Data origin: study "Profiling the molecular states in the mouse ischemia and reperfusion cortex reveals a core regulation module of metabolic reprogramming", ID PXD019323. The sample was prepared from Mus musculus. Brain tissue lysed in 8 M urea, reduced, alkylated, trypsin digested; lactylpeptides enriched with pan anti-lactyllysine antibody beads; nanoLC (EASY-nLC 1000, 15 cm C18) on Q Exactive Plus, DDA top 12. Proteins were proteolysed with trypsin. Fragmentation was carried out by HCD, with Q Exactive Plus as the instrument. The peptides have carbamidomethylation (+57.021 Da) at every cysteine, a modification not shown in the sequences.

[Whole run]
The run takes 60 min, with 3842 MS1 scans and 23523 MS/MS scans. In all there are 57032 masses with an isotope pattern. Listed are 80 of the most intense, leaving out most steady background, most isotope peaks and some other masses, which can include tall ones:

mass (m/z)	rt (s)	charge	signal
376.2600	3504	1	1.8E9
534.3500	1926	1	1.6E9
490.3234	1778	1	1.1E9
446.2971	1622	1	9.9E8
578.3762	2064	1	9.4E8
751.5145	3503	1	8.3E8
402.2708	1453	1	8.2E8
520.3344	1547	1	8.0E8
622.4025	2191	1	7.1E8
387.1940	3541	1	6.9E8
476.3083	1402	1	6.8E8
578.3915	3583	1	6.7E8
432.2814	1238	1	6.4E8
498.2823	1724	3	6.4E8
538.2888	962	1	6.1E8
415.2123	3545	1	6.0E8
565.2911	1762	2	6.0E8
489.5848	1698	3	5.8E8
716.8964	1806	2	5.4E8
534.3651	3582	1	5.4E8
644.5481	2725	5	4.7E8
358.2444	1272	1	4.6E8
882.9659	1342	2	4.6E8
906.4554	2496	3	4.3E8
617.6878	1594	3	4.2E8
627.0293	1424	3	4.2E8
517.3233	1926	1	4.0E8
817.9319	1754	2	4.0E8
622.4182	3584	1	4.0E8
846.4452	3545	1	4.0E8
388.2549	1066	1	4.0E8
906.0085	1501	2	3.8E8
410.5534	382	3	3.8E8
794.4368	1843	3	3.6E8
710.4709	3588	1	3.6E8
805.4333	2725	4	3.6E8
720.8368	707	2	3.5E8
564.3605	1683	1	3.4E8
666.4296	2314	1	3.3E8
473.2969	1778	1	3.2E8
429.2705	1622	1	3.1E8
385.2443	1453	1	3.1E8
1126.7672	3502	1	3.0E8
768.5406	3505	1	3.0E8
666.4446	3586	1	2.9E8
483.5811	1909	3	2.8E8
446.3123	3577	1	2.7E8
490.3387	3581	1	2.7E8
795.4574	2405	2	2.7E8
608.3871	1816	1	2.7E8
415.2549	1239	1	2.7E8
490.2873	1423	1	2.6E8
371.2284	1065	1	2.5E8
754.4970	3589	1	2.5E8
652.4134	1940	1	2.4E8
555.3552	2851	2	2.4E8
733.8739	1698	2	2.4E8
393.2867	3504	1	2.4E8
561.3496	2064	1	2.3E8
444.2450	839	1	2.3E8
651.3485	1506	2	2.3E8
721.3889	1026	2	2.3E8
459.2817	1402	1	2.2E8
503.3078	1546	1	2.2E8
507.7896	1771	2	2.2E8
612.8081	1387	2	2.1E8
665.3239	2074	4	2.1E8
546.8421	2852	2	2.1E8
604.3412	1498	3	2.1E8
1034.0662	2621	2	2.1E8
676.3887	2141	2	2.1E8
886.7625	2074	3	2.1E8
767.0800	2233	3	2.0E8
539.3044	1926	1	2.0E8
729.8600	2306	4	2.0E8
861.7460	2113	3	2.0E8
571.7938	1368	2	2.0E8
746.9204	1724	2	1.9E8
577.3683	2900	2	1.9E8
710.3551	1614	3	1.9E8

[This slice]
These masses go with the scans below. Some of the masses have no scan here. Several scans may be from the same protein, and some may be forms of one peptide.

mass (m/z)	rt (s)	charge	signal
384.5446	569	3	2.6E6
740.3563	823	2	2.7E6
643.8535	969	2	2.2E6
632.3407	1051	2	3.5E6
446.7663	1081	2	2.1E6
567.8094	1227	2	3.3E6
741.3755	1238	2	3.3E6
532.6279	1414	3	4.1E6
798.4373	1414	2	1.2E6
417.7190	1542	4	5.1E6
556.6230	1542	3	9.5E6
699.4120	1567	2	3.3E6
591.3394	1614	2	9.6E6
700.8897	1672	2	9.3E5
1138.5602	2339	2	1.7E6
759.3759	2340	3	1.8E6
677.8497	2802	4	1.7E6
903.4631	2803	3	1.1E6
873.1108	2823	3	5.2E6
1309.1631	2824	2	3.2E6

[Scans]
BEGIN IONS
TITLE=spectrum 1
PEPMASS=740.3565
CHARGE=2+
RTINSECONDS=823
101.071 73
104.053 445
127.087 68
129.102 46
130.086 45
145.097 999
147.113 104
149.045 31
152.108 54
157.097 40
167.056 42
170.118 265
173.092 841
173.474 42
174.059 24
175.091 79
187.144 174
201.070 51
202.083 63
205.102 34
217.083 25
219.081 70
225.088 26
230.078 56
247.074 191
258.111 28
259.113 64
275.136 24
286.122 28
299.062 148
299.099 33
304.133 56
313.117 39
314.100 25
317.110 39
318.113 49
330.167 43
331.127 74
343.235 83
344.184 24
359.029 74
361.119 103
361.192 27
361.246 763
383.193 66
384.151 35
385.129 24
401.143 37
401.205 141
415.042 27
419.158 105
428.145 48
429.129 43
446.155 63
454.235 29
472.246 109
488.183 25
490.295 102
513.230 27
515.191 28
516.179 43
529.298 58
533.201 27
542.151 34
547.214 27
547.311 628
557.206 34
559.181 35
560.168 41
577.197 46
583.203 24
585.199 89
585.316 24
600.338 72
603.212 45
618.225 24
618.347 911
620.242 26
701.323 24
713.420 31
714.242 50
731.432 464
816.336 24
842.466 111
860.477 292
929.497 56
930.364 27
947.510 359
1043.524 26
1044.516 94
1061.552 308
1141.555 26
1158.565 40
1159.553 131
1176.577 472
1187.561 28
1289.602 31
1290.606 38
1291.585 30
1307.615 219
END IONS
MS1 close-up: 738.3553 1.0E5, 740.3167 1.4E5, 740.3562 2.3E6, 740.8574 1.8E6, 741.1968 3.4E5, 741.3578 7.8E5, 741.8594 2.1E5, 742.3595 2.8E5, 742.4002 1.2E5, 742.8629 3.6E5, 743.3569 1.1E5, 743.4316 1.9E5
What each peak is: 147.113 (y1) | 361.246 (y2) | 490.295 (y3) | 547.311 (y4) | 618.347 (y5) | 731.432 (y6) | 860.477 (y7) | 947.510 (y8) | 1061.552 (y9) | 1176.577 (y10) | 1307.615 (y11) | 173.092 (b2) | 304.133 (b3) | 419.158 (b4) | 533.201 (b5) | 620.242 (b6) | 129.102 (y1-H2O) | 130.086 (y1-NH3) | 343.235 (y2-H2O) | 529.298 (y4-H2O) | 600.338 (y5-H2O) | 713.420 (y6-H2O) | 842.466 (y7-H2O) | 929.497 (y8-H2O) | 1044.516 (y9-NH3) | 1158.565 (y10-H2O) | 1159.553 (y10-NH3) | 1289.602 (y11-H2O) | 1290.606 (y11-NH3) | 286.122 (b3-H2O) | 401.143 (b4-H2O) | 515.191 (b5-H2O) | 516.179 (b5-NH3) | 603.212 (b6-NH3) | 145.097 (a2) | 202.083 (NS internal) | 217.083 (SE internal) | 219.081 (MD-CO internal) | 230.078 (DN internal) | 247.074 (MD internal) | 258.111 (AGE internal) | 299.099 (DNS-H2O internal) | 313.117 (NSE-H2O internal) | 317.110 (DNS internal) | 318.113 (AMD internal) | 330.167 (SEI internal) | 331.127 (NSE internal) | 344.184 (EK[hydroxyisobutyryl] internal) | 361.119 (MDN internal) | 383.193 (GEK[hydroxyisobutyryl]-H2O internal) | 401.205 (GEK[hydroxyisobutyryl] internal) | 446.155 (DNSE internal) | 104.053 (immonium M)
Potential peptides:
1. TAMDNSEIAGEK[hydroxyisobutyryl]K [0.90]
Protein: MICOS complex subunit Mic60 (Immt, Q8CAQ8)

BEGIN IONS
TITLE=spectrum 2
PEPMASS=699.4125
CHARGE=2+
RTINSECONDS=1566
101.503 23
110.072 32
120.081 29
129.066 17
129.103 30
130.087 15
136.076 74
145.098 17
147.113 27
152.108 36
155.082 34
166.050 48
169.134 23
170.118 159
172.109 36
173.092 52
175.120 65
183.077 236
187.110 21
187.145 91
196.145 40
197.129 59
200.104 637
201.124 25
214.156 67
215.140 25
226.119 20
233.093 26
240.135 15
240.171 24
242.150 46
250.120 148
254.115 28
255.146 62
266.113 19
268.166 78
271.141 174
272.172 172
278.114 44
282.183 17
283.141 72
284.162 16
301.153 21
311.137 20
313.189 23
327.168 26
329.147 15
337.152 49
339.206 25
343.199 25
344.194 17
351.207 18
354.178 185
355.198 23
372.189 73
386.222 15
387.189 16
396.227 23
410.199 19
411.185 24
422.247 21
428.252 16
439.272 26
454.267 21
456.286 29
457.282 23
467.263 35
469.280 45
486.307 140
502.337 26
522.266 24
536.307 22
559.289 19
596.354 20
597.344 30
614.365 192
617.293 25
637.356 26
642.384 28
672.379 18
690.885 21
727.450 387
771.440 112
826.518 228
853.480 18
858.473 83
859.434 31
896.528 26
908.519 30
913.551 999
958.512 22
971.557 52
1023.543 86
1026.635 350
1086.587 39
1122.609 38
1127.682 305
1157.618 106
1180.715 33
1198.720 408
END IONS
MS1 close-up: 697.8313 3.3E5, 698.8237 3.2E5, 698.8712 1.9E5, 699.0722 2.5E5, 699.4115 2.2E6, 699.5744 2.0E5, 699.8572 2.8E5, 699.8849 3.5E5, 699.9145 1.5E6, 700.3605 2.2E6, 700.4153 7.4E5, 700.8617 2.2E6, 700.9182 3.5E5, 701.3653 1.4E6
What each peak is: 175.120 (y1) | 272.172 (y2) | 486.307 (y3) | 614.365 (y4) | 727.450 (y5) | 826.518 (y6) | 913.551 (y7) | 457.282 (y7²⁺) | 1026.635 (y8) | 1127.682 (y9) | 1198.720 (y10) | 200.104 (b2) | 271.141 (b3) | 372.189 (b4) | 255.146 (y2-NH3) | 469.280 (y3-NH3) | 596.354 (y4-H2O) | 597.344 (y4-NH3) | 896.528 (y7-NH3) | 1180.715 (y10-H2O) | 183.077 (b2-NH3) | 254.115 (b3-NH3) | 354.178 (b4-H2O) | 467.263 (b5-H2O) | 172.109 (a2) | 344.194 (a4) | 145.098 (AT-CO internal) | 155.082 (AT-H2O internal) | 173.092 (AT internal) | 187.110 (SV internal) | 187.145 (TI-CO internal) | 197.129 (TI-H2O internal) | 201.124 (IS internal) | 214.156 (LQ-CO internal) | 215.140 (TI internal) | 242.150 (LQ internal) | 283.141 (QAT-H2O internal) | 301.153 (QAT internal) | 343.199 (QK[hydroxyisobutyryl] internal) | 428.252 (SVLQ internal) | 456.286 (LQK[hydroxyisobutyryl] internal)
Potential peptides:
1. AQATISVLQK[hydroxyisobutyryl]PR [0.90]
Protein: Neuroplastin (Nptn, P97300)

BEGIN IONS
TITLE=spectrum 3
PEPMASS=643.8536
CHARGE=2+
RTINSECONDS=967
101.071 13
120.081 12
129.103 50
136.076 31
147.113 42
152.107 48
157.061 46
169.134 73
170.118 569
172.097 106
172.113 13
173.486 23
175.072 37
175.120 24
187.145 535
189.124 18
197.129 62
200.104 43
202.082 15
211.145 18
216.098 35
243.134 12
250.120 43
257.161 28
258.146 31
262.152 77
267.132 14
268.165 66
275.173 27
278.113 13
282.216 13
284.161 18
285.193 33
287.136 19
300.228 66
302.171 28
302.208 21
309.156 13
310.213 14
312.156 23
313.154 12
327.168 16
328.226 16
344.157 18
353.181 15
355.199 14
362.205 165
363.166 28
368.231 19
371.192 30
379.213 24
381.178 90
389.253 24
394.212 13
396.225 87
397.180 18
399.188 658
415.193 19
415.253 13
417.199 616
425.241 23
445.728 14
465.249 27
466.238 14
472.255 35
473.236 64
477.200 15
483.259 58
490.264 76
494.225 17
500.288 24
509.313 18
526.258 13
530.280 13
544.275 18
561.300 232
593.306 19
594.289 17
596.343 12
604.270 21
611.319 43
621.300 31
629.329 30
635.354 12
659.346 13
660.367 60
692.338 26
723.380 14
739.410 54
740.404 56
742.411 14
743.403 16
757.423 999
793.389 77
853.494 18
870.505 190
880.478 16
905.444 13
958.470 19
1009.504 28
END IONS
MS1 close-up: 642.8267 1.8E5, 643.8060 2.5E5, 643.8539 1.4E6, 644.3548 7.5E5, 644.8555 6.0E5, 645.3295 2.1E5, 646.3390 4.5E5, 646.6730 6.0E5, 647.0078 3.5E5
What each peak is: 147.113 (y1) | 275.173 (y2) | 362.205 (y3) | 490.264 (y4) | 561.300 (y5) | 660.367 (y6) | 757.423 (y7) | 379.213 (y7²⁺) | 870.505 (y8) | 417.199 (b3) | 530.280 (b4) | 129.103 (y1-H2O) | 257.161 (y2-H2O) | 258.146 (y2-NH3) | 472.255 (y4-H2O) | 473.236 (y4-NH3) | 544.275 (y5-NH3) | 739.410 (y7-H2O) | 740.404 (y7-NH3) | 399.188 (b3-H2O) | 175.072 (a2) | 169.134 (PV-CO internal) | 197.129 (PV internal) | 200.104 (AQ internal) | 211.145 (LP internal) | 216.098 (QS internal) | 268.165 (PVA internal) | 284.161 (SK[hydroxyisobutyryl]-H2O internal) | 287.136 (AQS internal) | 300.228 (K[hydroxyisobutyryl]L-CO internal) | 302.171 (SK[hydroxyisobutyryl] internal) | 310.213 (LPV internal) | 328.226 (K[hydroxyisobutyryl]L internal) | 344.157 (QSQ internal) | 396.225 (PVAQ internal) | 415.193 (AQSQ internal) | 415.253 (SK[hydroxyisobutyryl]L internal) | 483.259 (PVAQS internal) | 611.319 (PVAQSQ internal) | 101.071 (immonium Q)
Potential peptides:
1. DSK[hydroxyisobutyryl]LPVAQSQK [0.90]
Protein: MICOS complex subunit Mic60 (Immt, Q8CAQ8)

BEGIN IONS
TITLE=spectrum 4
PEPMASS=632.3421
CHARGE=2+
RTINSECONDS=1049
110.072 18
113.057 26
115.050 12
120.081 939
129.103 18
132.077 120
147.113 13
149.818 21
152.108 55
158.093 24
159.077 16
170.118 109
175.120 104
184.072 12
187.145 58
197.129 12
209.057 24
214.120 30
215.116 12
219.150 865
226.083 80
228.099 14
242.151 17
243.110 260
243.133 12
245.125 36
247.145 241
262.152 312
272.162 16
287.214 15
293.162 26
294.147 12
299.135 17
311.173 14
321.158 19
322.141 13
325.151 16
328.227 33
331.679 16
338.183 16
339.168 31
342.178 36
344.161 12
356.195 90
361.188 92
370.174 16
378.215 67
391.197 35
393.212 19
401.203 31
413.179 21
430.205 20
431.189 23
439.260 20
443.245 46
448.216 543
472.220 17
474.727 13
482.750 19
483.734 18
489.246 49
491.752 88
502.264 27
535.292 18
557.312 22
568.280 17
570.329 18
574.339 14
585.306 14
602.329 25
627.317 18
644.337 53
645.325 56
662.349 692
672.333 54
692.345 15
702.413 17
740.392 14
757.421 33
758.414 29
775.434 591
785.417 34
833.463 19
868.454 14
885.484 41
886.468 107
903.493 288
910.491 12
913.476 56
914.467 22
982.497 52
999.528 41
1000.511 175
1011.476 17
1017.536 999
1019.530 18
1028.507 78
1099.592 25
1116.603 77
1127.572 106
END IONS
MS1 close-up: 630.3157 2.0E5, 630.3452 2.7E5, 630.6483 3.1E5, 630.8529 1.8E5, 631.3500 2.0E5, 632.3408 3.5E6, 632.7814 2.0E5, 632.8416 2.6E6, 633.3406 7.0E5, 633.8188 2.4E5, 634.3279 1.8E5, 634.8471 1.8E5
What each peak is: 175.120 (y1) | 262.152 (y2) | 391.197 (y3) | 448.216 (y4) | 662.349 (y5) | 331.679 (y5²⁺) | 775.434 (y6) | 903.493 (y7) | 1017.536 (y8) | 1116.603 (y9) | 247.145 (b2) | 361.188 (b3) | 489.246 (b4) | 602.329 (b5) | 158.093 (y1-NH3) | 245.125 (y2-NH3) | 430.205 (y4-H2O) | 431.189 (y4-NH3) | 644.337 (y5-H2O) | 645.325 (y5-NH3) | 757.421 (y6-H2O) | 758.414 (y6-NH3) | 885.484 (y7-H2O) | 886.468 (y7-NH3) | 443.245 (y7-H2O²⁺) | 999.528 (y8-H2O) | 1000.511 (y8-NH3) | 344.161 (b3-NH3) | 472.220 (b4-NH3) | 585.306 (b5-NH3) | 219.150 (a2) | 574.339 (a5) | 214.120 (VN internal) | 215.116 (NQ-CO internal) | 242.151 (QL internal) | 243.110 (NQ internal) | 272.162 (K[hydroxyisobutyryl]G internal) | 328.227 (LK[hydroxyisobutyryl] internal) | 342.178 (VNQ internal) | 356.195 (NQL internal) | 401.203 (K[hydroxyisobutyryl]GE internal) | 570.329 (NQLK[hydroxyisobutyryl] internal) | 120.081 (immonium F)
Potential peptides:
1. FVNQLK[hydroxyisobutyryl]GESR [0.90]
Protein: MICOS complex subunit Mic60 (Immt, Q8CAQ8)

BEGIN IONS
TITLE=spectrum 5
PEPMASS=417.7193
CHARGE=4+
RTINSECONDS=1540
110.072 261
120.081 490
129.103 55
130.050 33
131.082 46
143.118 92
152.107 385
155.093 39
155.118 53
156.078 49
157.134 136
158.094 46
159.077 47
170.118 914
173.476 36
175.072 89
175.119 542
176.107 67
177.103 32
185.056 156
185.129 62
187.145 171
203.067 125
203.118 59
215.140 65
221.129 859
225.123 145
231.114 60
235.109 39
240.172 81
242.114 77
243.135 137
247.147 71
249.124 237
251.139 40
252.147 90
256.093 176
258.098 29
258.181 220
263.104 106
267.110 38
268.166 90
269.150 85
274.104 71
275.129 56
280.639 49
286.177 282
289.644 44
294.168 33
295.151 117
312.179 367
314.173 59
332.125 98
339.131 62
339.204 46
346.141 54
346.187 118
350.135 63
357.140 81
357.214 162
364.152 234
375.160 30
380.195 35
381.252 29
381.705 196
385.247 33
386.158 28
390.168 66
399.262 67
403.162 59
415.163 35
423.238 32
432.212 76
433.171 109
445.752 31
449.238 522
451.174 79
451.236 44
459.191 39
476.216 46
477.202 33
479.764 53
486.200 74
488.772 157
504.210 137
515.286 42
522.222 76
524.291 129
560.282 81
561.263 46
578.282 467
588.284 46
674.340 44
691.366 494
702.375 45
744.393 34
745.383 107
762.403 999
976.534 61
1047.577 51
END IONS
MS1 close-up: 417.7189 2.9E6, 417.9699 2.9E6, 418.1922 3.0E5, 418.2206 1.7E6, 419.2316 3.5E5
What each peak is: 175.119 (y1) | 312.179 (y2) | 449.238 (y3) | 225.123 (y3²⁺) | 578.282 (y4) | 289.644 (y4²⁺) | 691.366 (y5) | 346.187 (y5²⁺) | 762.403 (y6) | 381.705 (y6²⁺) | 976.534 (y7) | 488.772 (y7²⁺) | 1047.577 (y8) | 524.291 (y8²⁺) | 249.124 (b2) | 364.152 (b3) | 522.222 (b5) | 158.094 (y1-NH3) | 294.168 (y2-H2O) | 295.151 (y2-NH3) | 432.212 (y3-NH3) | 280.639 (y4-H2O²⁺) | 674.340 (y5-NH3) | 744.393 (y6-H2O) | 745.383 (y6-NH3) | 479.764 (y7-H2O²⁺) | 515.286 (y8-H2O²⁺) | 231.114 (b2-H2O) | 346.141 (b3-H2O) | 433.171 (b4-H2O) | 504.210 (b5-H2O) | 221.129 (a2) | 131.082 (SA-CO internal) | 157.134 (AL-CO internal) | 159.077 (SA internal) | 175.072 (DS-CO internal) | 185.056 (DS-H2O internal) | 185.129 (AL internal) | 203.067 (DS internal) | 215.140 (LE-CO internal) | 235.109 (FD-CO internal) | 243.135 (LE internal) | 256.093 (DSA-H2O internal) | 258.181 (AK[hydroxyisobutyryl]-CO internal) | 263.104 (FD internal) | 267.110 (EH internal) | 274.104 (DSA internal) | 286.177 (AK[hydroxyisobutyryl] internal) | 314.173 (ALE internal) | 332.125 (FDS-H2O internal) | 350.135 (FDS internal) | 357.214 (AK[hydroxyisobutyryl]A internal) | 380.195 (LEH internal) | 385.247 (VAK[hydroxyisobutyryl] internal) | 399.262 (K[hydroxyisobutyryl]AL internal) | 110.072 (immonium H) | 120.081 (immonium F)
Potential peptides:
1. TFDSAVAK[hydroxyisobutyryl]ALEHHR [0.90]
Protein: MICOS complex subunit Mic60 (Immt, Q8CAQ8)

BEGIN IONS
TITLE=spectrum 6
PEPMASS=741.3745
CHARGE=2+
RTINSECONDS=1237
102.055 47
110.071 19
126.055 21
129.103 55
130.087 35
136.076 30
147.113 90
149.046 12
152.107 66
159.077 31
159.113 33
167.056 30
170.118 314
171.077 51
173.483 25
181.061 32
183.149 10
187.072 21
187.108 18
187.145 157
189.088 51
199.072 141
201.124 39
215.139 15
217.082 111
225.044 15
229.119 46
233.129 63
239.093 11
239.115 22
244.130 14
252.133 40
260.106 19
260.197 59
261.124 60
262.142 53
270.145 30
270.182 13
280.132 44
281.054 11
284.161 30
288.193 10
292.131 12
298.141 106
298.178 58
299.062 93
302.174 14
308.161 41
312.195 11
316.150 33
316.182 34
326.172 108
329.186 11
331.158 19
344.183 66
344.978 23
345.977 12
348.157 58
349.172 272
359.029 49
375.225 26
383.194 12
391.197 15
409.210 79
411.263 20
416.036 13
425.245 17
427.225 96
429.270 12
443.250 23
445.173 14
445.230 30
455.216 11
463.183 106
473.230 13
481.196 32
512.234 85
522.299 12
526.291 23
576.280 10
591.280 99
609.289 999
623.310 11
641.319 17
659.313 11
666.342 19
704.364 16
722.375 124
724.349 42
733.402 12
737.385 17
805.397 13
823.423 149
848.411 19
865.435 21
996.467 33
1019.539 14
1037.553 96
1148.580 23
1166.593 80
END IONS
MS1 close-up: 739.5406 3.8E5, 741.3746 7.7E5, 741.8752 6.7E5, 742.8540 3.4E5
What each peak is: 147.113 (y1) | 262.142 (y2) | 349.172 (y3) | 512.234 (y4) | 609.289 (y5) | 722.375 (y6) | 823.423 (y7) | 1037.553 (y8) | 1166.593 (y9) | 217.082 (b2) | 316.150 (b3) | 129.103 (y1-H2O) | 130.087 (y1-NH3) | 244.130 (y2-H2O) | 331.158 (y3-H2O) | 591.280 (y5-H2O) | 704.364 (y6-H2O) | 1019.539 (y8-H2O) | 1148.580 (y9-H2O) | 199.072 (b2-H2O) | 298.141 (b3-H2O) | 641.319 (b5-H2O) | 102.055 (a1) | 189.088 (a2) | 159.113 (SV-CO internal) | 187.108 (SV internal) | 187.145 (TI-CO internal) | 201.124 (VE-CO internal) | 215.139 (TI internal) | 229.119 (VE internal) | 233.129 (PY-CO internal) | 261.124 (PY internal) | 312.195 (TIP internal) | 326.172 (EK[hydroxyisobutyryl]-H2O internal) | 344.183 (EK[hydroxyisobutyryl] internal) | 348.157 (PYS internal) | 411.263 (K[hydroxyisobutyryl]TI-H2O internal) | 429.270 (K[hydroxyisobutyryl]TI internal) | 443.250 (VEK[hydroxyisobutyryl] internal) | 445.230 (EK[hydroxyisobutyryl]T internal) | 463.183 (PYSD internal) | 136.076 (immonium Y)
Potential peptides:
1. ESVEK[hydroxyisobutyryl]TIPYSDK [0.90]
Protein: MICOS complex subunit Mic60 (Immt, Q8CAQ8)

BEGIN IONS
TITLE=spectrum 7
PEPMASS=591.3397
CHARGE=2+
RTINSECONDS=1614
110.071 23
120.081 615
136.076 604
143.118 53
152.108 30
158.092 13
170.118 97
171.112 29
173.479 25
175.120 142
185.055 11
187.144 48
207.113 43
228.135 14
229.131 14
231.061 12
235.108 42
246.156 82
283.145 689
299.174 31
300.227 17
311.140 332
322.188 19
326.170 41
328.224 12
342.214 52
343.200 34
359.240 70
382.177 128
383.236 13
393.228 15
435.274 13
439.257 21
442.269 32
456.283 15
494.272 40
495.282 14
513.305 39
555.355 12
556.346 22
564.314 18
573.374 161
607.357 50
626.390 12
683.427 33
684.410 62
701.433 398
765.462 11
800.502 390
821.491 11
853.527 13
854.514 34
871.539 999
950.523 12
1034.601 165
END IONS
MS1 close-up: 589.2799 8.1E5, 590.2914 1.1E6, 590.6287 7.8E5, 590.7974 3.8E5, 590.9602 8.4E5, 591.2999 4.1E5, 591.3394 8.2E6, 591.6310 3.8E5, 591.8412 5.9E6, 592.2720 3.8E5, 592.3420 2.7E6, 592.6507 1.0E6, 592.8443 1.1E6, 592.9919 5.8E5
What each peak is: 175.120 (y1) | 246.156 (y2) | 359.240 (y3) | 573.374 (y4) | 701.433 (y5) | 800.502 (y6) | 871.539 (y7) | 1034.601 (y8) | 311.140 (b2) | 382.177 (b3) | 158.092 (y1-NH3) | 229.131 (y2-NH3) | 342.214 (y3-NH3) | 556.346 (y4-NH3) | 684.410 (y5-NH3) | 854.514 (y7-NH3) | 495.282 (b8-H2O²⁺) | 283.145 (a2) | 143.118 (AV-CO internal) | 171.112 (AV internal) | 207.113 (YA-CO internal) | 228.135 (VQ internal) | 235.108 (YA internal) | 299.174 (AVQ internal) | 300.227 (K[hydroxyisobutyryl]L-CO internal) | 328.224 (K[hydroxyisobutyryl]L internal) | 343.200 (QK[hydroxyisobutyryl] internal) | 442.269 (VQK[hydroxyisobutyryl] internal) | 456.283 (QK[hydroxyisobutyryl]L internal) | 513.305 (AVQK[hydroxyisobutyryl] internal) | 555.355 (VQK[hydroxyisobutyryl]L internal) | 120.081 (immonium F) | 136.076 (immonium Y)
Potential peptides:
1. FYAVQK[hydroxyisobutyryl]LAR [0.90]
Protein: MICOS complex subunit Mic60 (Immt, Q8CAQ8)

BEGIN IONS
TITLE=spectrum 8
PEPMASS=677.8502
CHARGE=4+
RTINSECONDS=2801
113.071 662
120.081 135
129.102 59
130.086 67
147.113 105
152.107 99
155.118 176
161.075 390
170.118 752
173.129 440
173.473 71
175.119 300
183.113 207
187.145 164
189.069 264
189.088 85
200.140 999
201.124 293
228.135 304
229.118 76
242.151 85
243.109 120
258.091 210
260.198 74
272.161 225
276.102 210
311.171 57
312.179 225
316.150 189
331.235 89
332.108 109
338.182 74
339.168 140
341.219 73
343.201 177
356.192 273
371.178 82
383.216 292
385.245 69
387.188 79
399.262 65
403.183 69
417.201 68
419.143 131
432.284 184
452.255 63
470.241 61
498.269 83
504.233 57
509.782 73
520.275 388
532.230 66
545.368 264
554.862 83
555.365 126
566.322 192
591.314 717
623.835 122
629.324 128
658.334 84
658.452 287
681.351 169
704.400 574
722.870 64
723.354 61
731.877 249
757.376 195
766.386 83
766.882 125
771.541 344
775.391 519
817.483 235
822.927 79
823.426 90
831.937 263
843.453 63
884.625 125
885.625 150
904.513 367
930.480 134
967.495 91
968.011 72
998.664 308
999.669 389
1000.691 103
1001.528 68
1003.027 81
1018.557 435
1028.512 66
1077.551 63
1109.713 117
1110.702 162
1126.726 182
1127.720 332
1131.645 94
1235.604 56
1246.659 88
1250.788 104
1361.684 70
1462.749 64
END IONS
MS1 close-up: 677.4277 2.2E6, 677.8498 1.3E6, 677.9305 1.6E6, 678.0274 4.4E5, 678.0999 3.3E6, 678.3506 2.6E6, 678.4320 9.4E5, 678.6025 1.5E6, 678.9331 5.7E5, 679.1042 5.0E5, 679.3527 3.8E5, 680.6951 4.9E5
What each peak is: 175.119 (y1) | 312.179 (y2) | 383.216 (y3) | 520.275 (y4) | 591.314 (y5) | 704.400 (y6) | 817.483 (y7) | 904.513 (y8) | 1018.557 (y9) | 509.782 (y9²⁺) | 1131.645 (y10) | 566.322 (y10²⁺) | 623.835 (y11²⁺) | 1361.684 (y12) | 681.351 (y12²⁺) | 1462.749 (y13) | 731.877 (y13²⁺) | 775.391 (y14²⁺) | 831.937 (y15²⁺) | 1003.027 (y18²⁺) | 189.069 (b2) | 276.102 (b3) | 1001.528 (y9-NH3) | 722.870 (y13-H2O²⁺) | 766.386 (y14-H2O²⁺) | 766.882 (y14-NH3²⁺) | 822.927 (y15-H2O²⁺) | 823.426 (y15-NH3²⁺) | 930.480 (y16-NH3²⁺) | 258.091 (b3-H2O) | 371.178 (b4-H2O) | 1028.512 (b10-H2O) | 723.354 (b14-NH3²⁺) | 161.075 (a2) | 173.129 (SI-CO internal) | 183.113 (SI-H2O internal) | 189.088 (ST internal) | 200.140 (LN-CO internal) | 201.124 (SI internal) | 228.135 (LN internal) | 229.118 (DL internal) | 242.151 (LAG internal) | 272.161 (GK[hydroxyisobutyryl] internal) | 316.150 (ISD internal) | 332.108 (TDD internal) | 343.201 (AGK[hydroxyisobutyryl] internal) | 385.245 (GK[hydroxyisobutyryl]L internal) | 387.188 (SDLA internal) | 403.183 (SISD internal) | 417.201 (LSTD internal) | 419.143 (STDD internal)
Potential peptides:
1. GMSISDLAGK[hydroxyisobutyryl]LSTDDLNSLIAHAHR [0.85]
Protein: MICOS complex subunit Mic60 (Immt, Q8CAQ8)

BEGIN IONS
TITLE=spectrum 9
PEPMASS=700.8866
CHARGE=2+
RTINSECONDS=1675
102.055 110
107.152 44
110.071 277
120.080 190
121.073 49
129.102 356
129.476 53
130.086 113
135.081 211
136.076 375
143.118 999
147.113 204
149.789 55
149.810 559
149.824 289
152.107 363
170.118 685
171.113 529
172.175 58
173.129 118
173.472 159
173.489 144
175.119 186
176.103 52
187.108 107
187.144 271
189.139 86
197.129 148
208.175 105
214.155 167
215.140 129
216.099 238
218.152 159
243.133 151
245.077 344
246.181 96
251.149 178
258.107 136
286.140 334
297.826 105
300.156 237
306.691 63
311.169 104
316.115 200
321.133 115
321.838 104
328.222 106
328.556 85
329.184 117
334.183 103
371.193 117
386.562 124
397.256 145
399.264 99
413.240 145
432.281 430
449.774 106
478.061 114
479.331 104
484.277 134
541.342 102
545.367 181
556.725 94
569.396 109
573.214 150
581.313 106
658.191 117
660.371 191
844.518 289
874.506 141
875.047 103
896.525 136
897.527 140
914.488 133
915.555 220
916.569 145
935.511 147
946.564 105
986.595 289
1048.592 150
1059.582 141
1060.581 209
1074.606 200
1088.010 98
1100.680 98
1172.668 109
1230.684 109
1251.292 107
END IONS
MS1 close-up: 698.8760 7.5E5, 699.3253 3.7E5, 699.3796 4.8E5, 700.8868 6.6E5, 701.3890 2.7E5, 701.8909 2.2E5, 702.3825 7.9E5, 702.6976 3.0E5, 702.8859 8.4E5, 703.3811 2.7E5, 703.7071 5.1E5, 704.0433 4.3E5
What each peak is: 147.113 (y1) | 218.152 (y2) | 432.281 (y3) | 545.367 (y4) | 844.518 (y7) | 915.555 (y8) | 986.595 (y9) | 171.113 (b2) | 286.140 (b3) | 129.102 (y1-H2O) | 130.086 (y1-NH3) | 897.527 (y8-H2O) | 449.774 (y8-NH3²⁺) | 143.118 (a2) | 258.107 (AAD internal) | 300.156 (DAL internal) | 316.115 (DEA internal) | 371.193 (ADAL internal) | 399.264 (LK[hydroxyisobutyryl]A internal) | 413.240 (DALL internal) | 102.055 (immonium E)
Potential peptides:
1. AVDEAADALLK[hydroxyisobutyryl]AK [0.90]
Protein: MICOS complex subunit Mic60 (Immt, Q8CAQ8)

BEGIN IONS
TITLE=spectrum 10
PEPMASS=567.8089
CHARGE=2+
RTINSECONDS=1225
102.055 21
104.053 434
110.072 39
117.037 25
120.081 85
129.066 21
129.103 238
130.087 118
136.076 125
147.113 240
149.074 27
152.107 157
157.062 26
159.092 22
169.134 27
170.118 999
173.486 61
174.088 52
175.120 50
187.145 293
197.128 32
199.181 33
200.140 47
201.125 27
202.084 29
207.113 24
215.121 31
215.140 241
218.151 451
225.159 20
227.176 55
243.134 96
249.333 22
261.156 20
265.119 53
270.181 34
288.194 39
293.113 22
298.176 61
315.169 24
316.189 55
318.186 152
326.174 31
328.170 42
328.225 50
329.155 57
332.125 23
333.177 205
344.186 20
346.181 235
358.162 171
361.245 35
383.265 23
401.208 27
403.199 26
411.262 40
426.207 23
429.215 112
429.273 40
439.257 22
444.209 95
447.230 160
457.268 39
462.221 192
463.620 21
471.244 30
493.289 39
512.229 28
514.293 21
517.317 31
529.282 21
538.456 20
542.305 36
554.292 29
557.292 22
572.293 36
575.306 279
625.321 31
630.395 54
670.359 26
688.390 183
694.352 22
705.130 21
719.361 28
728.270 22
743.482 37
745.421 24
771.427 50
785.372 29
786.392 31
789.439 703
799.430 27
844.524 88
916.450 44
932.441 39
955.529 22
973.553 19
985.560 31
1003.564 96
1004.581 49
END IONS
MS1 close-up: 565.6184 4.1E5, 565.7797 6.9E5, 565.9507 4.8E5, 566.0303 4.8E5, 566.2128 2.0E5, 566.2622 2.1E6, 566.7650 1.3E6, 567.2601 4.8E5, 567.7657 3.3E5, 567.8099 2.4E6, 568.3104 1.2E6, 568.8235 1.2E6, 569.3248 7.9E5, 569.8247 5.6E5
What each peak is: 147.113 (y1) | 218.151 (y2) | 333.177 (y3) | 462.221 (y4) | 575.306 (y5) | 688.390 (y6) | 789.439 (y7) | 1003.564 (y8) | 346.181 (b2) | 447.230 (b3) | 129.103 (y1-H2O) | 130.087 (y1-NH3) | 200.140 (y2-H2O) | 201.125 (y2-NH3) | 315.169 (y3-H2O) | 444.209 (y4-H2O) | 557.292 (y5-H2O) | 771.427 (y7-H2O) | 985.560 (y8-H2O) | 493.289 (y8-H2O²⁺) | 328.170 (b2-H2O) | 329.155 (b2-NH3) | 429.215 (b3-H2O) | 542.305 (b4-H2O) | 318.186 (a2) | 187.145 (TI-CO internal) | 197.128 (TI-H2O internal) | 199.181 (II-CO internal) | 215.140 (TI internal) | 227.176 (II internal) | 243.134 (IE internal) | 288.194 (K[hydroxyisobutyryl]T-CO internal) | 298.176 (K[hydroxyisobutyryl]T-H2O internal) | 316.189 (K[hydroxyisobutyryl]T internal) | 328.225 (TII internal) | 358.162 (IED internal) | 411.262 (K[hydroxyisobutyryl]TI-H2O internal) | 429.273 (K[hydroxyisobutyryl]TI internal) | 457.268 (TIIE internal) | 471.244 (IIED internal) | 102.055 (immonium E) | 104.053 (immonium M)
Potential peptides:
1. MK[hydroxyisobutyryl]TIIEDAK [0.90]
Protein: MICOS complex subunit Mic60 (Immt, Q8CAQ8)

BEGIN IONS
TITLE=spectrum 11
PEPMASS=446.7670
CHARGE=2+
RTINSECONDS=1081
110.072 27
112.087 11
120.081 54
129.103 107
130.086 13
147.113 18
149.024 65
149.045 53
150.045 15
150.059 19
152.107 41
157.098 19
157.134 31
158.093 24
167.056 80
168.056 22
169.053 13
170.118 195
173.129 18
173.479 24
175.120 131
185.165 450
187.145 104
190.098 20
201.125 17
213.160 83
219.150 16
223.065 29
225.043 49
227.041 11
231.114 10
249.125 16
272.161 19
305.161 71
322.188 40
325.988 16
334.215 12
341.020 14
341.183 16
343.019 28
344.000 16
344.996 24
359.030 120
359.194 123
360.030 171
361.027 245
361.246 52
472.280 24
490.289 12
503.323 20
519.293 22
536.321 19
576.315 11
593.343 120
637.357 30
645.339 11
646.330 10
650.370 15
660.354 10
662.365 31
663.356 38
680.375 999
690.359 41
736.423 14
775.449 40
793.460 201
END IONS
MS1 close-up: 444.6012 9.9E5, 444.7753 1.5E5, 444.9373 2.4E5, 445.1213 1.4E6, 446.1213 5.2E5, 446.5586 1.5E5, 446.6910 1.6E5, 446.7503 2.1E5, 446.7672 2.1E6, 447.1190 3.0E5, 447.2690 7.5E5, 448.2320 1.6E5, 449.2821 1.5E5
What each peak is: 175.120 (y1) | 322.188 (y2) | 536.321 (y3) | 593.343 (y4) | 680.375 (y5) | 793.460 (y6) | 213.160 (b2) | 158.093 (y1-NH3) | 305.161 (y2-NH3) | 519.293 (y3-NH3) | 576.315 (y4-NH3) | 662.365 (y5-H2O) | 775.449 (y6-H2O) | 185.165 (a2) | 173.129 (LS-CO internal) | 201.125 (LS internal) | 272.161 (GK[hydroxyisobutyryl] internal) | 341.183 (SGK[hydroxyisobutyryl]-H2O internal) | 359.194 (SGK[hydroxyisobutyryl] internal) | 472.280 (LSGK[hydroxyisobutyryl] internal) | 112.087 (immonium R-NH3) | 120.081 (immonium F)
Potential peptides:
1. VLSGK[hydroxyisobutyryl]FR [0.90]
Protein: Serine/threonine-protein kinase SIK3 (Sik3, Q6P4S6)

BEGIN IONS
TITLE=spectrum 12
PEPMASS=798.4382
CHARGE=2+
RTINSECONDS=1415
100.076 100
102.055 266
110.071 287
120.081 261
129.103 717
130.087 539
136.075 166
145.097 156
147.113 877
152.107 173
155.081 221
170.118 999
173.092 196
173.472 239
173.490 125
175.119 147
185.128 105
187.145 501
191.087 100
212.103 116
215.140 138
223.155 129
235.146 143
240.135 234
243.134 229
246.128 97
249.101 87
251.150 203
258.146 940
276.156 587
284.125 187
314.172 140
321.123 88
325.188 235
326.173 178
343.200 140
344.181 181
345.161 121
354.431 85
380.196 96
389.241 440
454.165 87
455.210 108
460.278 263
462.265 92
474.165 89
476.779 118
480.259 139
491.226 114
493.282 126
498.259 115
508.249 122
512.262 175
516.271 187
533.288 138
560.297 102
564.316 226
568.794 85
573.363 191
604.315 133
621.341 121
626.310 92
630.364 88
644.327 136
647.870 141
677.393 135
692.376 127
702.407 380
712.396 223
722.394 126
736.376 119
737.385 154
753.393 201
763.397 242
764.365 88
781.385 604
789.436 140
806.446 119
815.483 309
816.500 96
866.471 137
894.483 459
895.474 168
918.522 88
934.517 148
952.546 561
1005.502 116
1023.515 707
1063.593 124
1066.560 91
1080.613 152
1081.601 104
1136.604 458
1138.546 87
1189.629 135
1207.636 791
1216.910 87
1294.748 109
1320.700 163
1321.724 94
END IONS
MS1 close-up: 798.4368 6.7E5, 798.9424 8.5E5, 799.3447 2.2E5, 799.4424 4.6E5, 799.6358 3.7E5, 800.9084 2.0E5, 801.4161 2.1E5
What each peak is: 147.113 (y1) | 276.156 (y2) | 389.241 (y3) | 460.278 (y4) | 573.363 (y5) | 702.407 (y6) | 815.483 (y7) | 952.546 (y8) | 476.779 (y8²⁺) | 1080.613 (y9) | 1294.748 (y10) | 647.870 (y10²⁺) | 712.396 (y11²⁺) | 173.092 (b2) | 516.271 (b4) | 644.327 (b5) | 781.385 (b6) | 894.483 (b7) | 1023.515 (b8) | 512.262 (b8²⁺) | 1136.604 (b9) | 568.794 (b9²⁺) | 1207.636 (b10) | 604.315 (b10²⁺) | 1320.700 (b11) | 129.103 (y1-H2O) | 130.087 (y1-NH3) | 258.146 (y2-H2O) | 1063.593 (y9-NH3) | 155.081 (b2-H2O) | 284.125 (b3-H2O) | 498.259 (b4-H2O) | 626.310 (b5-H2O) | 764.365 (b6-NH3) | 1005.502 (b8-H2O) | 560.297 (b9-NH3²⁺) | 1189.629 (b10-H2O) | 145.097 (a2) | 753.393 (a6) | 866.471 (a7) | 789.436 (p-H2O²⁺) | 185.128 (LA internal) | 215.140 (IE-CO internal) | 223.155 (HI-CO internal) | 243.134 (IE internal) | 251.150 (HI internal) | 314.172 (ELA internal) | 326.173 (EK[hydroxyisobutyryl]-H2O internal) | 343.200 (K[hydroxyisobutyryl]Q internal) | 344.181 (EK[hydroxyisobutyryl] internal) | 380.196 (HIE internal) | 480.259 (K[hydroxyisobutyryl]QH internal) | 493.282 (HIEL internal) | 508.249 (QHIE internal) | 102.055 (immonium E) | 110.071 (immonium H)
Potential peptides:
1. ATEK[hydroxyisobutyryl]QHIELALEK [0.90]
Protein: MICOS complex subunit Mic60 (Immt, Q8CAQ8)

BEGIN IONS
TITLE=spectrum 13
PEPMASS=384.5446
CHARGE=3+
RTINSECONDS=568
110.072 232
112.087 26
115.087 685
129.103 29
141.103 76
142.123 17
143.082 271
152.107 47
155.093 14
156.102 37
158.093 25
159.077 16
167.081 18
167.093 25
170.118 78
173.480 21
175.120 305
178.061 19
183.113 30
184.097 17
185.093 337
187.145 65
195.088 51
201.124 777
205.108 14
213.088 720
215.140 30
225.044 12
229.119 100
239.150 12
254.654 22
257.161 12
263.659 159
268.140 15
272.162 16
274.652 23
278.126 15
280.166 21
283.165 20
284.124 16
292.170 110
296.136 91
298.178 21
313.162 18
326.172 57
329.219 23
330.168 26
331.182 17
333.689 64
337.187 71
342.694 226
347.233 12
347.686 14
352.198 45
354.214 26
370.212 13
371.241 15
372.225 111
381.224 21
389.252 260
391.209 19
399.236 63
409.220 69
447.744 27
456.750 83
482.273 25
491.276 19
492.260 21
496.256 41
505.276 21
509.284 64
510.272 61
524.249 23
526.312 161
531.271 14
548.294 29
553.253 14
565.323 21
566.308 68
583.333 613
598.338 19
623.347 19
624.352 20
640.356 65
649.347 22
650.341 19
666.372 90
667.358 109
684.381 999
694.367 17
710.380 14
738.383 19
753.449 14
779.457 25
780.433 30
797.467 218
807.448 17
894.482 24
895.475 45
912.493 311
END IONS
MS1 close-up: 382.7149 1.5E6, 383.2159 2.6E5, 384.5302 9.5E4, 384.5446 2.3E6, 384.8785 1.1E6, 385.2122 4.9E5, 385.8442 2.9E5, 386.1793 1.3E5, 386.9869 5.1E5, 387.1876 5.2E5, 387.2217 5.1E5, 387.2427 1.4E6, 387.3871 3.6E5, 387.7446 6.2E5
What each peak is: 175.120 (y1) | 389.252 (y2) | 526.312 (y3) | 263.659 (y3²⁺) | 583.333 (y4) | 292.170 (y4²⁺) | 684.381 (y5) | 342.694 (y5²⁺) | 797.467 (y6) | 399.236 (y6²⁺) | 912.493 (y7) | 456.750 (y7²⁺) | 505.276 (y8²⁺) | 337.187 (y8³⁺) | 143.082 (b2) | 158.093 (y1-NH3) | 371.241 (y2-H2O) | 372.225 (y2-NH3) | 509.284 (y3-NH3) | 565.323 (y4-H2O) | 566.308 (y4-NH3) | 666.372 (y5-H2O) | 667.358 (y5-NH3) | 333.689 (y5-H2O²⁺) | 779.457 (y6-H2O) | 780.433 (y6-NH3) | 894.482 (y7-H2O) | 447.744 (y7-H2O²⁺) | 115.087 (a2) | 159.077 (TG internal) | 167.093 (GH-CO internal) | 185.093 (PD-CO internal) | 187.145 (IT-CO internal) | 195.088 (GH internal) | 201.124 (DI-CO internal) | 213.088 (PD internal) | 215.140 (IT internal) | 229.119 (DI internal) | 272.162 (ITG internal) | 278.126 (TGH-H2O internal) | 284.124 (APD internal) | 296.136 (TGH internal) | 326.172 (PDI internal) | 330.168 (DIT internal) | 352.198 (HK[hydroxyisobutyryl] internal) | 409.220 (GHK[hydroxyisobutyryl] internal) | 510.272 (TGHK[hydroxyisobutyryl] internal) | 110.072 (immonium H) | 112.087 (immonium R-NH3)
Potential peptides:
1. AAPDITGHK[hydroxyisobutyryl]R [0.90]
Protein: Neuroplastin (Nptn, P97300)

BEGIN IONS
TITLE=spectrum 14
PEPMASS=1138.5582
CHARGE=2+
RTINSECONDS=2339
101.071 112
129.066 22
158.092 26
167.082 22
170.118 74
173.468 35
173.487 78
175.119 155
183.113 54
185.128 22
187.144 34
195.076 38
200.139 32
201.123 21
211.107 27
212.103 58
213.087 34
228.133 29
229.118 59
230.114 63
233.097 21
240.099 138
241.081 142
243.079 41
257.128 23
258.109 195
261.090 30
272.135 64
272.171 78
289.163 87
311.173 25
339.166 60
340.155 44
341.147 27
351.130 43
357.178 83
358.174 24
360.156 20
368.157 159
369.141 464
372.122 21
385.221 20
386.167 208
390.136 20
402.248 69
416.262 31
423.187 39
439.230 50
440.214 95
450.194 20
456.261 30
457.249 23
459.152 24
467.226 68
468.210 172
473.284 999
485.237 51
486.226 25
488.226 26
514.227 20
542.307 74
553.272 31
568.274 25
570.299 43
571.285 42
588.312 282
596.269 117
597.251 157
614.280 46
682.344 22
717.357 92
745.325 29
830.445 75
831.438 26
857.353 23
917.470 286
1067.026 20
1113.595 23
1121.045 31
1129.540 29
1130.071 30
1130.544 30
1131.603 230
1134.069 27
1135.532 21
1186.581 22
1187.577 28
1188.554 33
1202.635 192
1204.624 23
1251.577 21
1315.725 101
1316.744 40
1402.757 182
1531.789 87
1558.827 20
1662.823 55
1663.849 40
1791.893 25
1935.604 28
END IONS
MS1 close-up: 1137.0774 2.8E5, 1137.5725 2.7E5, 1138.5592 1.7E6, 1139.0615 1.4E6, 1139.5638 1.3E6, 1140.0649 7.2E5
What each peak is: 175.119 (y1) | 289.163 (y2) | 402.248 (y3) | 473.284 (y4) | 588.312 (y5) | 717.357 (y6) | 830.445 (y7) | 917.470 (y8) | 1131.603 (y9) | 1202.635 (y10) | 1315.725 (y11) | 1402.757 (y12) | 1531.789 (y13) | 1791.893 (y15) | 258.109 (b2) | 386.167 (b3) | 485.237 (b4) | 614.280 (b5) | 745.325 (b6) | 158.092 (y1-NH3) | 272.135 (y2-NH3) | 385.221 (y3-NH3) | 456.261 (y4-NH3) | 570.299 (y5-H2O) | 571.285 (y5-NH3) | 1113.595 (y9-H2O) | 240.099 (b2-H2O) | 241.081 (b2-NH3) | 368.157 (b3-H2O) | 369.141 (b3-NH3) | 467.226 (b4-H2O) | 468.210 (b4-NH3) | 596.269 (b5-H2O) | 597.251 (b5-NH3) | 101.071 (a1) | 230.114 (a2) | 358.174 (a3) | 183.113 (SL-H2O internal) | 185.128 (LA internal) | 200.139 (QV-CO internal) | 201.123 (SL internal) | 211.107 (VE-H2O internal) | 228.133 (QV internal) | 229.118 (VE internal) | 233.097 (EM-CO internal) | 243.079 (EM-H2O internal) | 261.090 (EM internal) | 339.166 (EQV-H2O internal) | 357.178 (EQV internal) | 372.122 (EME-H2O internal) | 390.136 (EME internal)
Potential peptides:
1. QEQVEMESLAK[hydroxyisobutyryl]SLEDALNR [0.90]
Protein: MICOS complex subunit Mic60 (Immt, Q8CAQ8)

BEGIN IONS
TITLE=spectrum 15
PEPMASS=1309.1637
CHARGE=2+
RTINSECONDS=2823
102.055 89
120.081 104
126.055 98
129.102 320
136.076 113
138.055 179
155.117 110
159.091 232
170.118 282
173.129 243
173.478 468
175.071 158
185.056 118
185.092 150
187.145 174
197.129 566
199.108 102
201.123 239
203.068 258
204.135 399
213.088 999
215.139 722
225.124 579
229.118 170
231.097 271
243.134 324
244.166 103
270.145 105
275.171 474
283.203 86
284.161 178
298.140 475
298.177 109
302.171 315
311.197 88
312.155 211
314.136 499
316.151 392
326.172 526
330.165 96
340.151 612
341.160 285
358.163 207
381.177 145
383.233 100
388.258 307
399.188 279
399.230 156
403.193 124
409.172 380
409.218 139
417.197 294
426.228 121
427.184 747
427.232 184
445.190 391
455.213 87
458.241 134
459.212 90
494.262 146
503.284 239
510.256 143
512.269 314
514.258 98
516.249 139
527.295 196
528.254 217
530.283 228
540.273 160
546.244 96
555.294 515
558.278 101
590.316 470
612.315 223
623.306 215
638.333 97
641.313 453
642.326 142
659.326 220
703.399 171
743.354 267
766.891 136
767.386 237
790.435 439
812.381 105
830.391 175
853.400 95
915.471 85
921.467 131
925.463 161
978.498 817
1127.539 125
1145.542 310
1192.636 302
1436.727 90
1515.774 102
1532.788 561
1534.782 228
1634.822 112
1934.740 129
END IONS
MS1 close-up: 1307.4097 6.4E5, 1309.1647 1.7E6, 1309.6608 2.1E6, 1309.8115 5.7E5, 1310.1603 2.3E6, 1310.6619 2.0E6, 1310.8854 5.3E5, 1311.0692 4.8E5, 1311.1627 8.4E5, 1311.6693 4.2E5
What each peak is: 204.135 (y2) | 275.171 (y3) | 388.258 (y4) | 503.284 (y5) | 590.316 (y6) | 703.399 (y7) | 790.435 (y8) | 921.467 (y9) | 978.498 (y10) | 1192.636 (y11) | 1532.788 (y14) | 766.891 (y14²⁺) | 243.134 (b2) | 358.163 (b3) | 445.190 (b4) | 558.278 (b5) | 659.326 (b6) | 129.102 (y1-H2O) | 1515.774 (y14-NH3) | 225.124 (b2-H2O) | 340.151 (b3-H2O) | 427.184 (b4-H2O) | 540.273 (b5-H2O) | 641.313 (b6-H2O) | 853.400 (b8-H2O) | 102.055 (a1) | 215.139 (a2) | 330.165 (a3) | 417.197 (a4) | 530.283 (a5) | 284.161 (SIT-H2O internal) | 298.140 (LDS-H2O internal) | 302.171 (SIT internal) | 314.136 (TPD internal) | 316.151 (LDS internal) | 326.172 (PDI internal) | 341.160 (PGW internal) | 458.241 (GWK[hydroxyisobutyryl] internal) | 555.294 (PGWK[hydroxyisobutyryl] internal) | 612.315 (PGWK[hydroxyisobutyryl]G internal) | 743.354 (PGWK[hydroxyisobutyryl]GM internal) | 159.091 (immonium W) | 767.386 (y14²⁺+i)
Potential peptides:
1. ELDSITPDITPGWK[hydroxyisobutyryl]GMSISDLAGK [0.90]
Protein: MICOS complex subunit Mic60 (Immt, Q8CAQ8)

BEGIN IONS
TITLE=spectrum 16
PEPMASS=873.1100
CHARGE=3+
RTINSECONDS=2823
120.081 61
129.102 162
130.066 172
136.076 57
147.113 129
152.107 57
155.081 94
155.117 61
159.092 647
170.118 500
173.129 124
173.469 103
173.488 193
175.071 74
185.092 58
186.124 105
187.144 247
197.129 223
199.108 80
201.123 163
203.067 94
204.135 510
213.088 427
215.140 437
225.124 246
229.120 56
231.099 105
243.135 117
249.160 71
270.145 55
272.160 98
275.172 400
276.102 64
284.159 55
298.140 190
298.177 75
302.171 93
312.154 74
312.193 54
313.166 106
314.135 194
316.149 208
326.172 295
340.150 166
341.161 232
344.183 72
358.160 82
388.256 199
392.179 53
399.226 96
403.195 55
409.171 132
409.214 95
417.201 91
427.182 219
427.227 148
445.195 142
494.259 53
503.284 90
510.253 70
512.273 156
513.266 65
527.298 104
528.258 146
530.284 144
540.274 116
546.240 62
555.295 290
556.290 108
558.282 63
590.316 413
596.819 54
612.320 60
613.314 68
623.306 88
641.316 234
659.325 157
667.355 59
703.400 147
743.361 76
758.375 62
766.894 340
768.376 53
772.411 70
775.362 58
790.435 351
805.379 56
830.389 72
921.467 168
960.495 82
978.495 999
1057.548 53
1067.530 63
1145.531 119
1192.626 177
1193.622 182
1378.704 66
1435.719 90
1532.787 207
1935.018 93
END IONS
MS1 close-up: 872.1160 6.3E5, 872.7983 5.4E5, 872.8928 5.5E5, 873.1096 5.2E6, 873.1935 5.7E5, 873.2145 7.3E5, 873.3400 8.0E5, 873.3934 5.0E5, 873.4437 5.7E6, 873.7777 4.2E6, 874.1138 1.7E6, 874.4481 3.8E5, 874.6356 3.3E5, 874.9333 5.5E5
The same neutral mass as scan 15, at another charge and at about the same time. The peaks in common include that scan's y6, y7, y8, y9, y10, y11, y14 and y14²⁺.
What each peak is: 147.113 (y1) | 204.135 (y2) | 275.172 (y3) | 388.256 (y4) | 503.284 (y5) | 590.316 (y6) | 703.400 (y7) | 790.435 (y8) | 921.467 (y9) | 978.495 (y10) | 1192.626 (y11) | 596.819 (y11²⁺) | 1378.704 (y12) | 1435.719 (y13) | 1532.787 (y14) | 766.894 (y14²⁺) | 243.135 (b2) | 358.160 (b3) | 445.195 (b4) | 558.282 (b5) | 659.325 (b6) | 129.102 (y1-H2O) | 186.124 (y2-H2O) | 960.495 (y10-H2O) | 758.375 (y14-NH3²⁺) | 225.124 (b2-H2O) | 340.150 (b3-H2O) | 427.182 (b4-H2O) | 540.274 (b5-H2O) | 641.316 (b6-H2O) | 1067.530 (b10-H2O) | 215.140 (a2) | 417.201 (a4) | 530.284 (a5) | 155.081 (PG internal) | 173.129 (SI-CO internal) | 175.071 (DS-CO internal) | 185.092 (PD-CO internal) | 199.108 (TP internal) | 201.123 (SI internal) | 203.067 (DS internal) | 213.088 (PD internal) | 229.120 (LD internal) | 272.160 (K[hydroxyisobutyryl]G internal) | 276.102 (GMS internal) | 284.159 (SIT-H2O internal) | 298.140 (LDS-H2O internal) | 302.171 (SIT internal) | 312.193 (ITP internal) | 314.135 (TPD internal) | 316.149 (LDS internal) | 326.172 (PDI internal) | 341.161 (PGW internal) | 399.226 (SITP internal) | 555.295 (PGWK[hydroxyisobutyryl] internal) | 612.320 (PGWK[hydroxyisobutyryl]G internal) | 743.361 (PGWK[hydroxyisobutyryl]GM internal) | 159.092 (immonium W) | 1193.622 (y11+i)
Potential peptides:
1. ELDSITPDITPGWK[hydroxyisobutyryl]GMSISDLAGK [0.90]
Protein: MICOS complex subunit Mic60 (Immt, Q8CAQ8)

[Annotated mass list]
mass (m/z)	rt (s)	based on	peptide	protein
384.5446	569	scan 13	AAPDITGHK[hydroxyisobutyryl]R	Nptn
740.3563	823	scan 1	TAMDNSEIAGEK[hydroxyisobutyryl]K	Immt
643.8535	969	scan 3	DSK[hydroxyisobutyryl]LPVAQSQK	Immt
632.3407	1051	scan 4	FVNQLK[hydroxyisobutyryl]GESR	Immt
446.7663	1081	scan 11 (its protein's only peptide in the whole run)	VLSGK[hydroxyisobutyryl]FR	Sik3 (rests on one peptide)
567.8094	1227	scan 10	MK[hydroxyisobutyryl]TIIEDAK	Immt
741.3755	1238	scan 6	ESVEK[hydroxyisobutyryl]TIPYSDK	Immt
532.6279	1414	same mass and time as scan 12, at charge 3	ATEK[hydroxyisobutyryl]QHIELALEK	Immt
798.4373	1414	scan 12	ATEK[hydroxyisobutyryl]QHIELALEK	Immt
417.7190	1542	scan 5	TFDSAVAK[hydroxyisobutyryl]ALEHHR	Immt
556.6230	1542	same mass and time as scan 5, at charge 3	TFDSAVAK[hydroxyisobutyryl]ALEHHR	Immt
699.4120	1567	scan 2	AQATISVLQK[hydroxyisobutyryl]PR	Nptn
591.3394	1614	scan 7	FYAVQK[hydroxyisobutyryl]LAR	Immt
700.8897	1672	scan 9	AVDEAADALLK[hydroxyisobutyryl]AK	Immt
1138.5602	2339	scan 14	QEQVEMESLAK[hydroxyisobutyryl]SLEDALNR	Immt
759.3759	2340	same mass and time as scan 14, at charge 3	QEQVEMESLAK[hydroxyisobutyryl]SLEDALNR	Immt
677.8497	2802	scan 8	GMSISDLAGK[hydroxyisobutyryl]LSTDDLNSLIAHAHR	Immt
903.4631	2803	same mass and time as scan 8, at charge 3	GMSISDLAGK[hydroxyisobutyryl]LSTDDLNSLIAHAHR	Immt
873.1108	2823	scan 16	ELDSITPDITPGWK[hydroxyisobutyryl]GMSISDLAGK	Immt
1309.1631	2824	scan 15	ELDSITPDITPGWK[hydroxyisobutyryl]GMSISDLAGK	Immt

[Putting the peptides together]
- Scans 1, 3, 4, 5, 6, 7, 8, 9, 10, 12, 14, 15 and 16: 12 peptides of MICOS complex subunit Mic60 (Immt, Q8CAQ8). These scans cover residues 73-84, 120-130, 211-229, 257-269, 286-298, 304-312, 371-409, 423-435, 443-456, 634-642 and 708-717 of its 757 residues.
- Scans 2 and 13: 2 peptides of Neuroplastin (Nptn, P97300). These scans cover residues 138-149 and 235-244 of its 397 residues.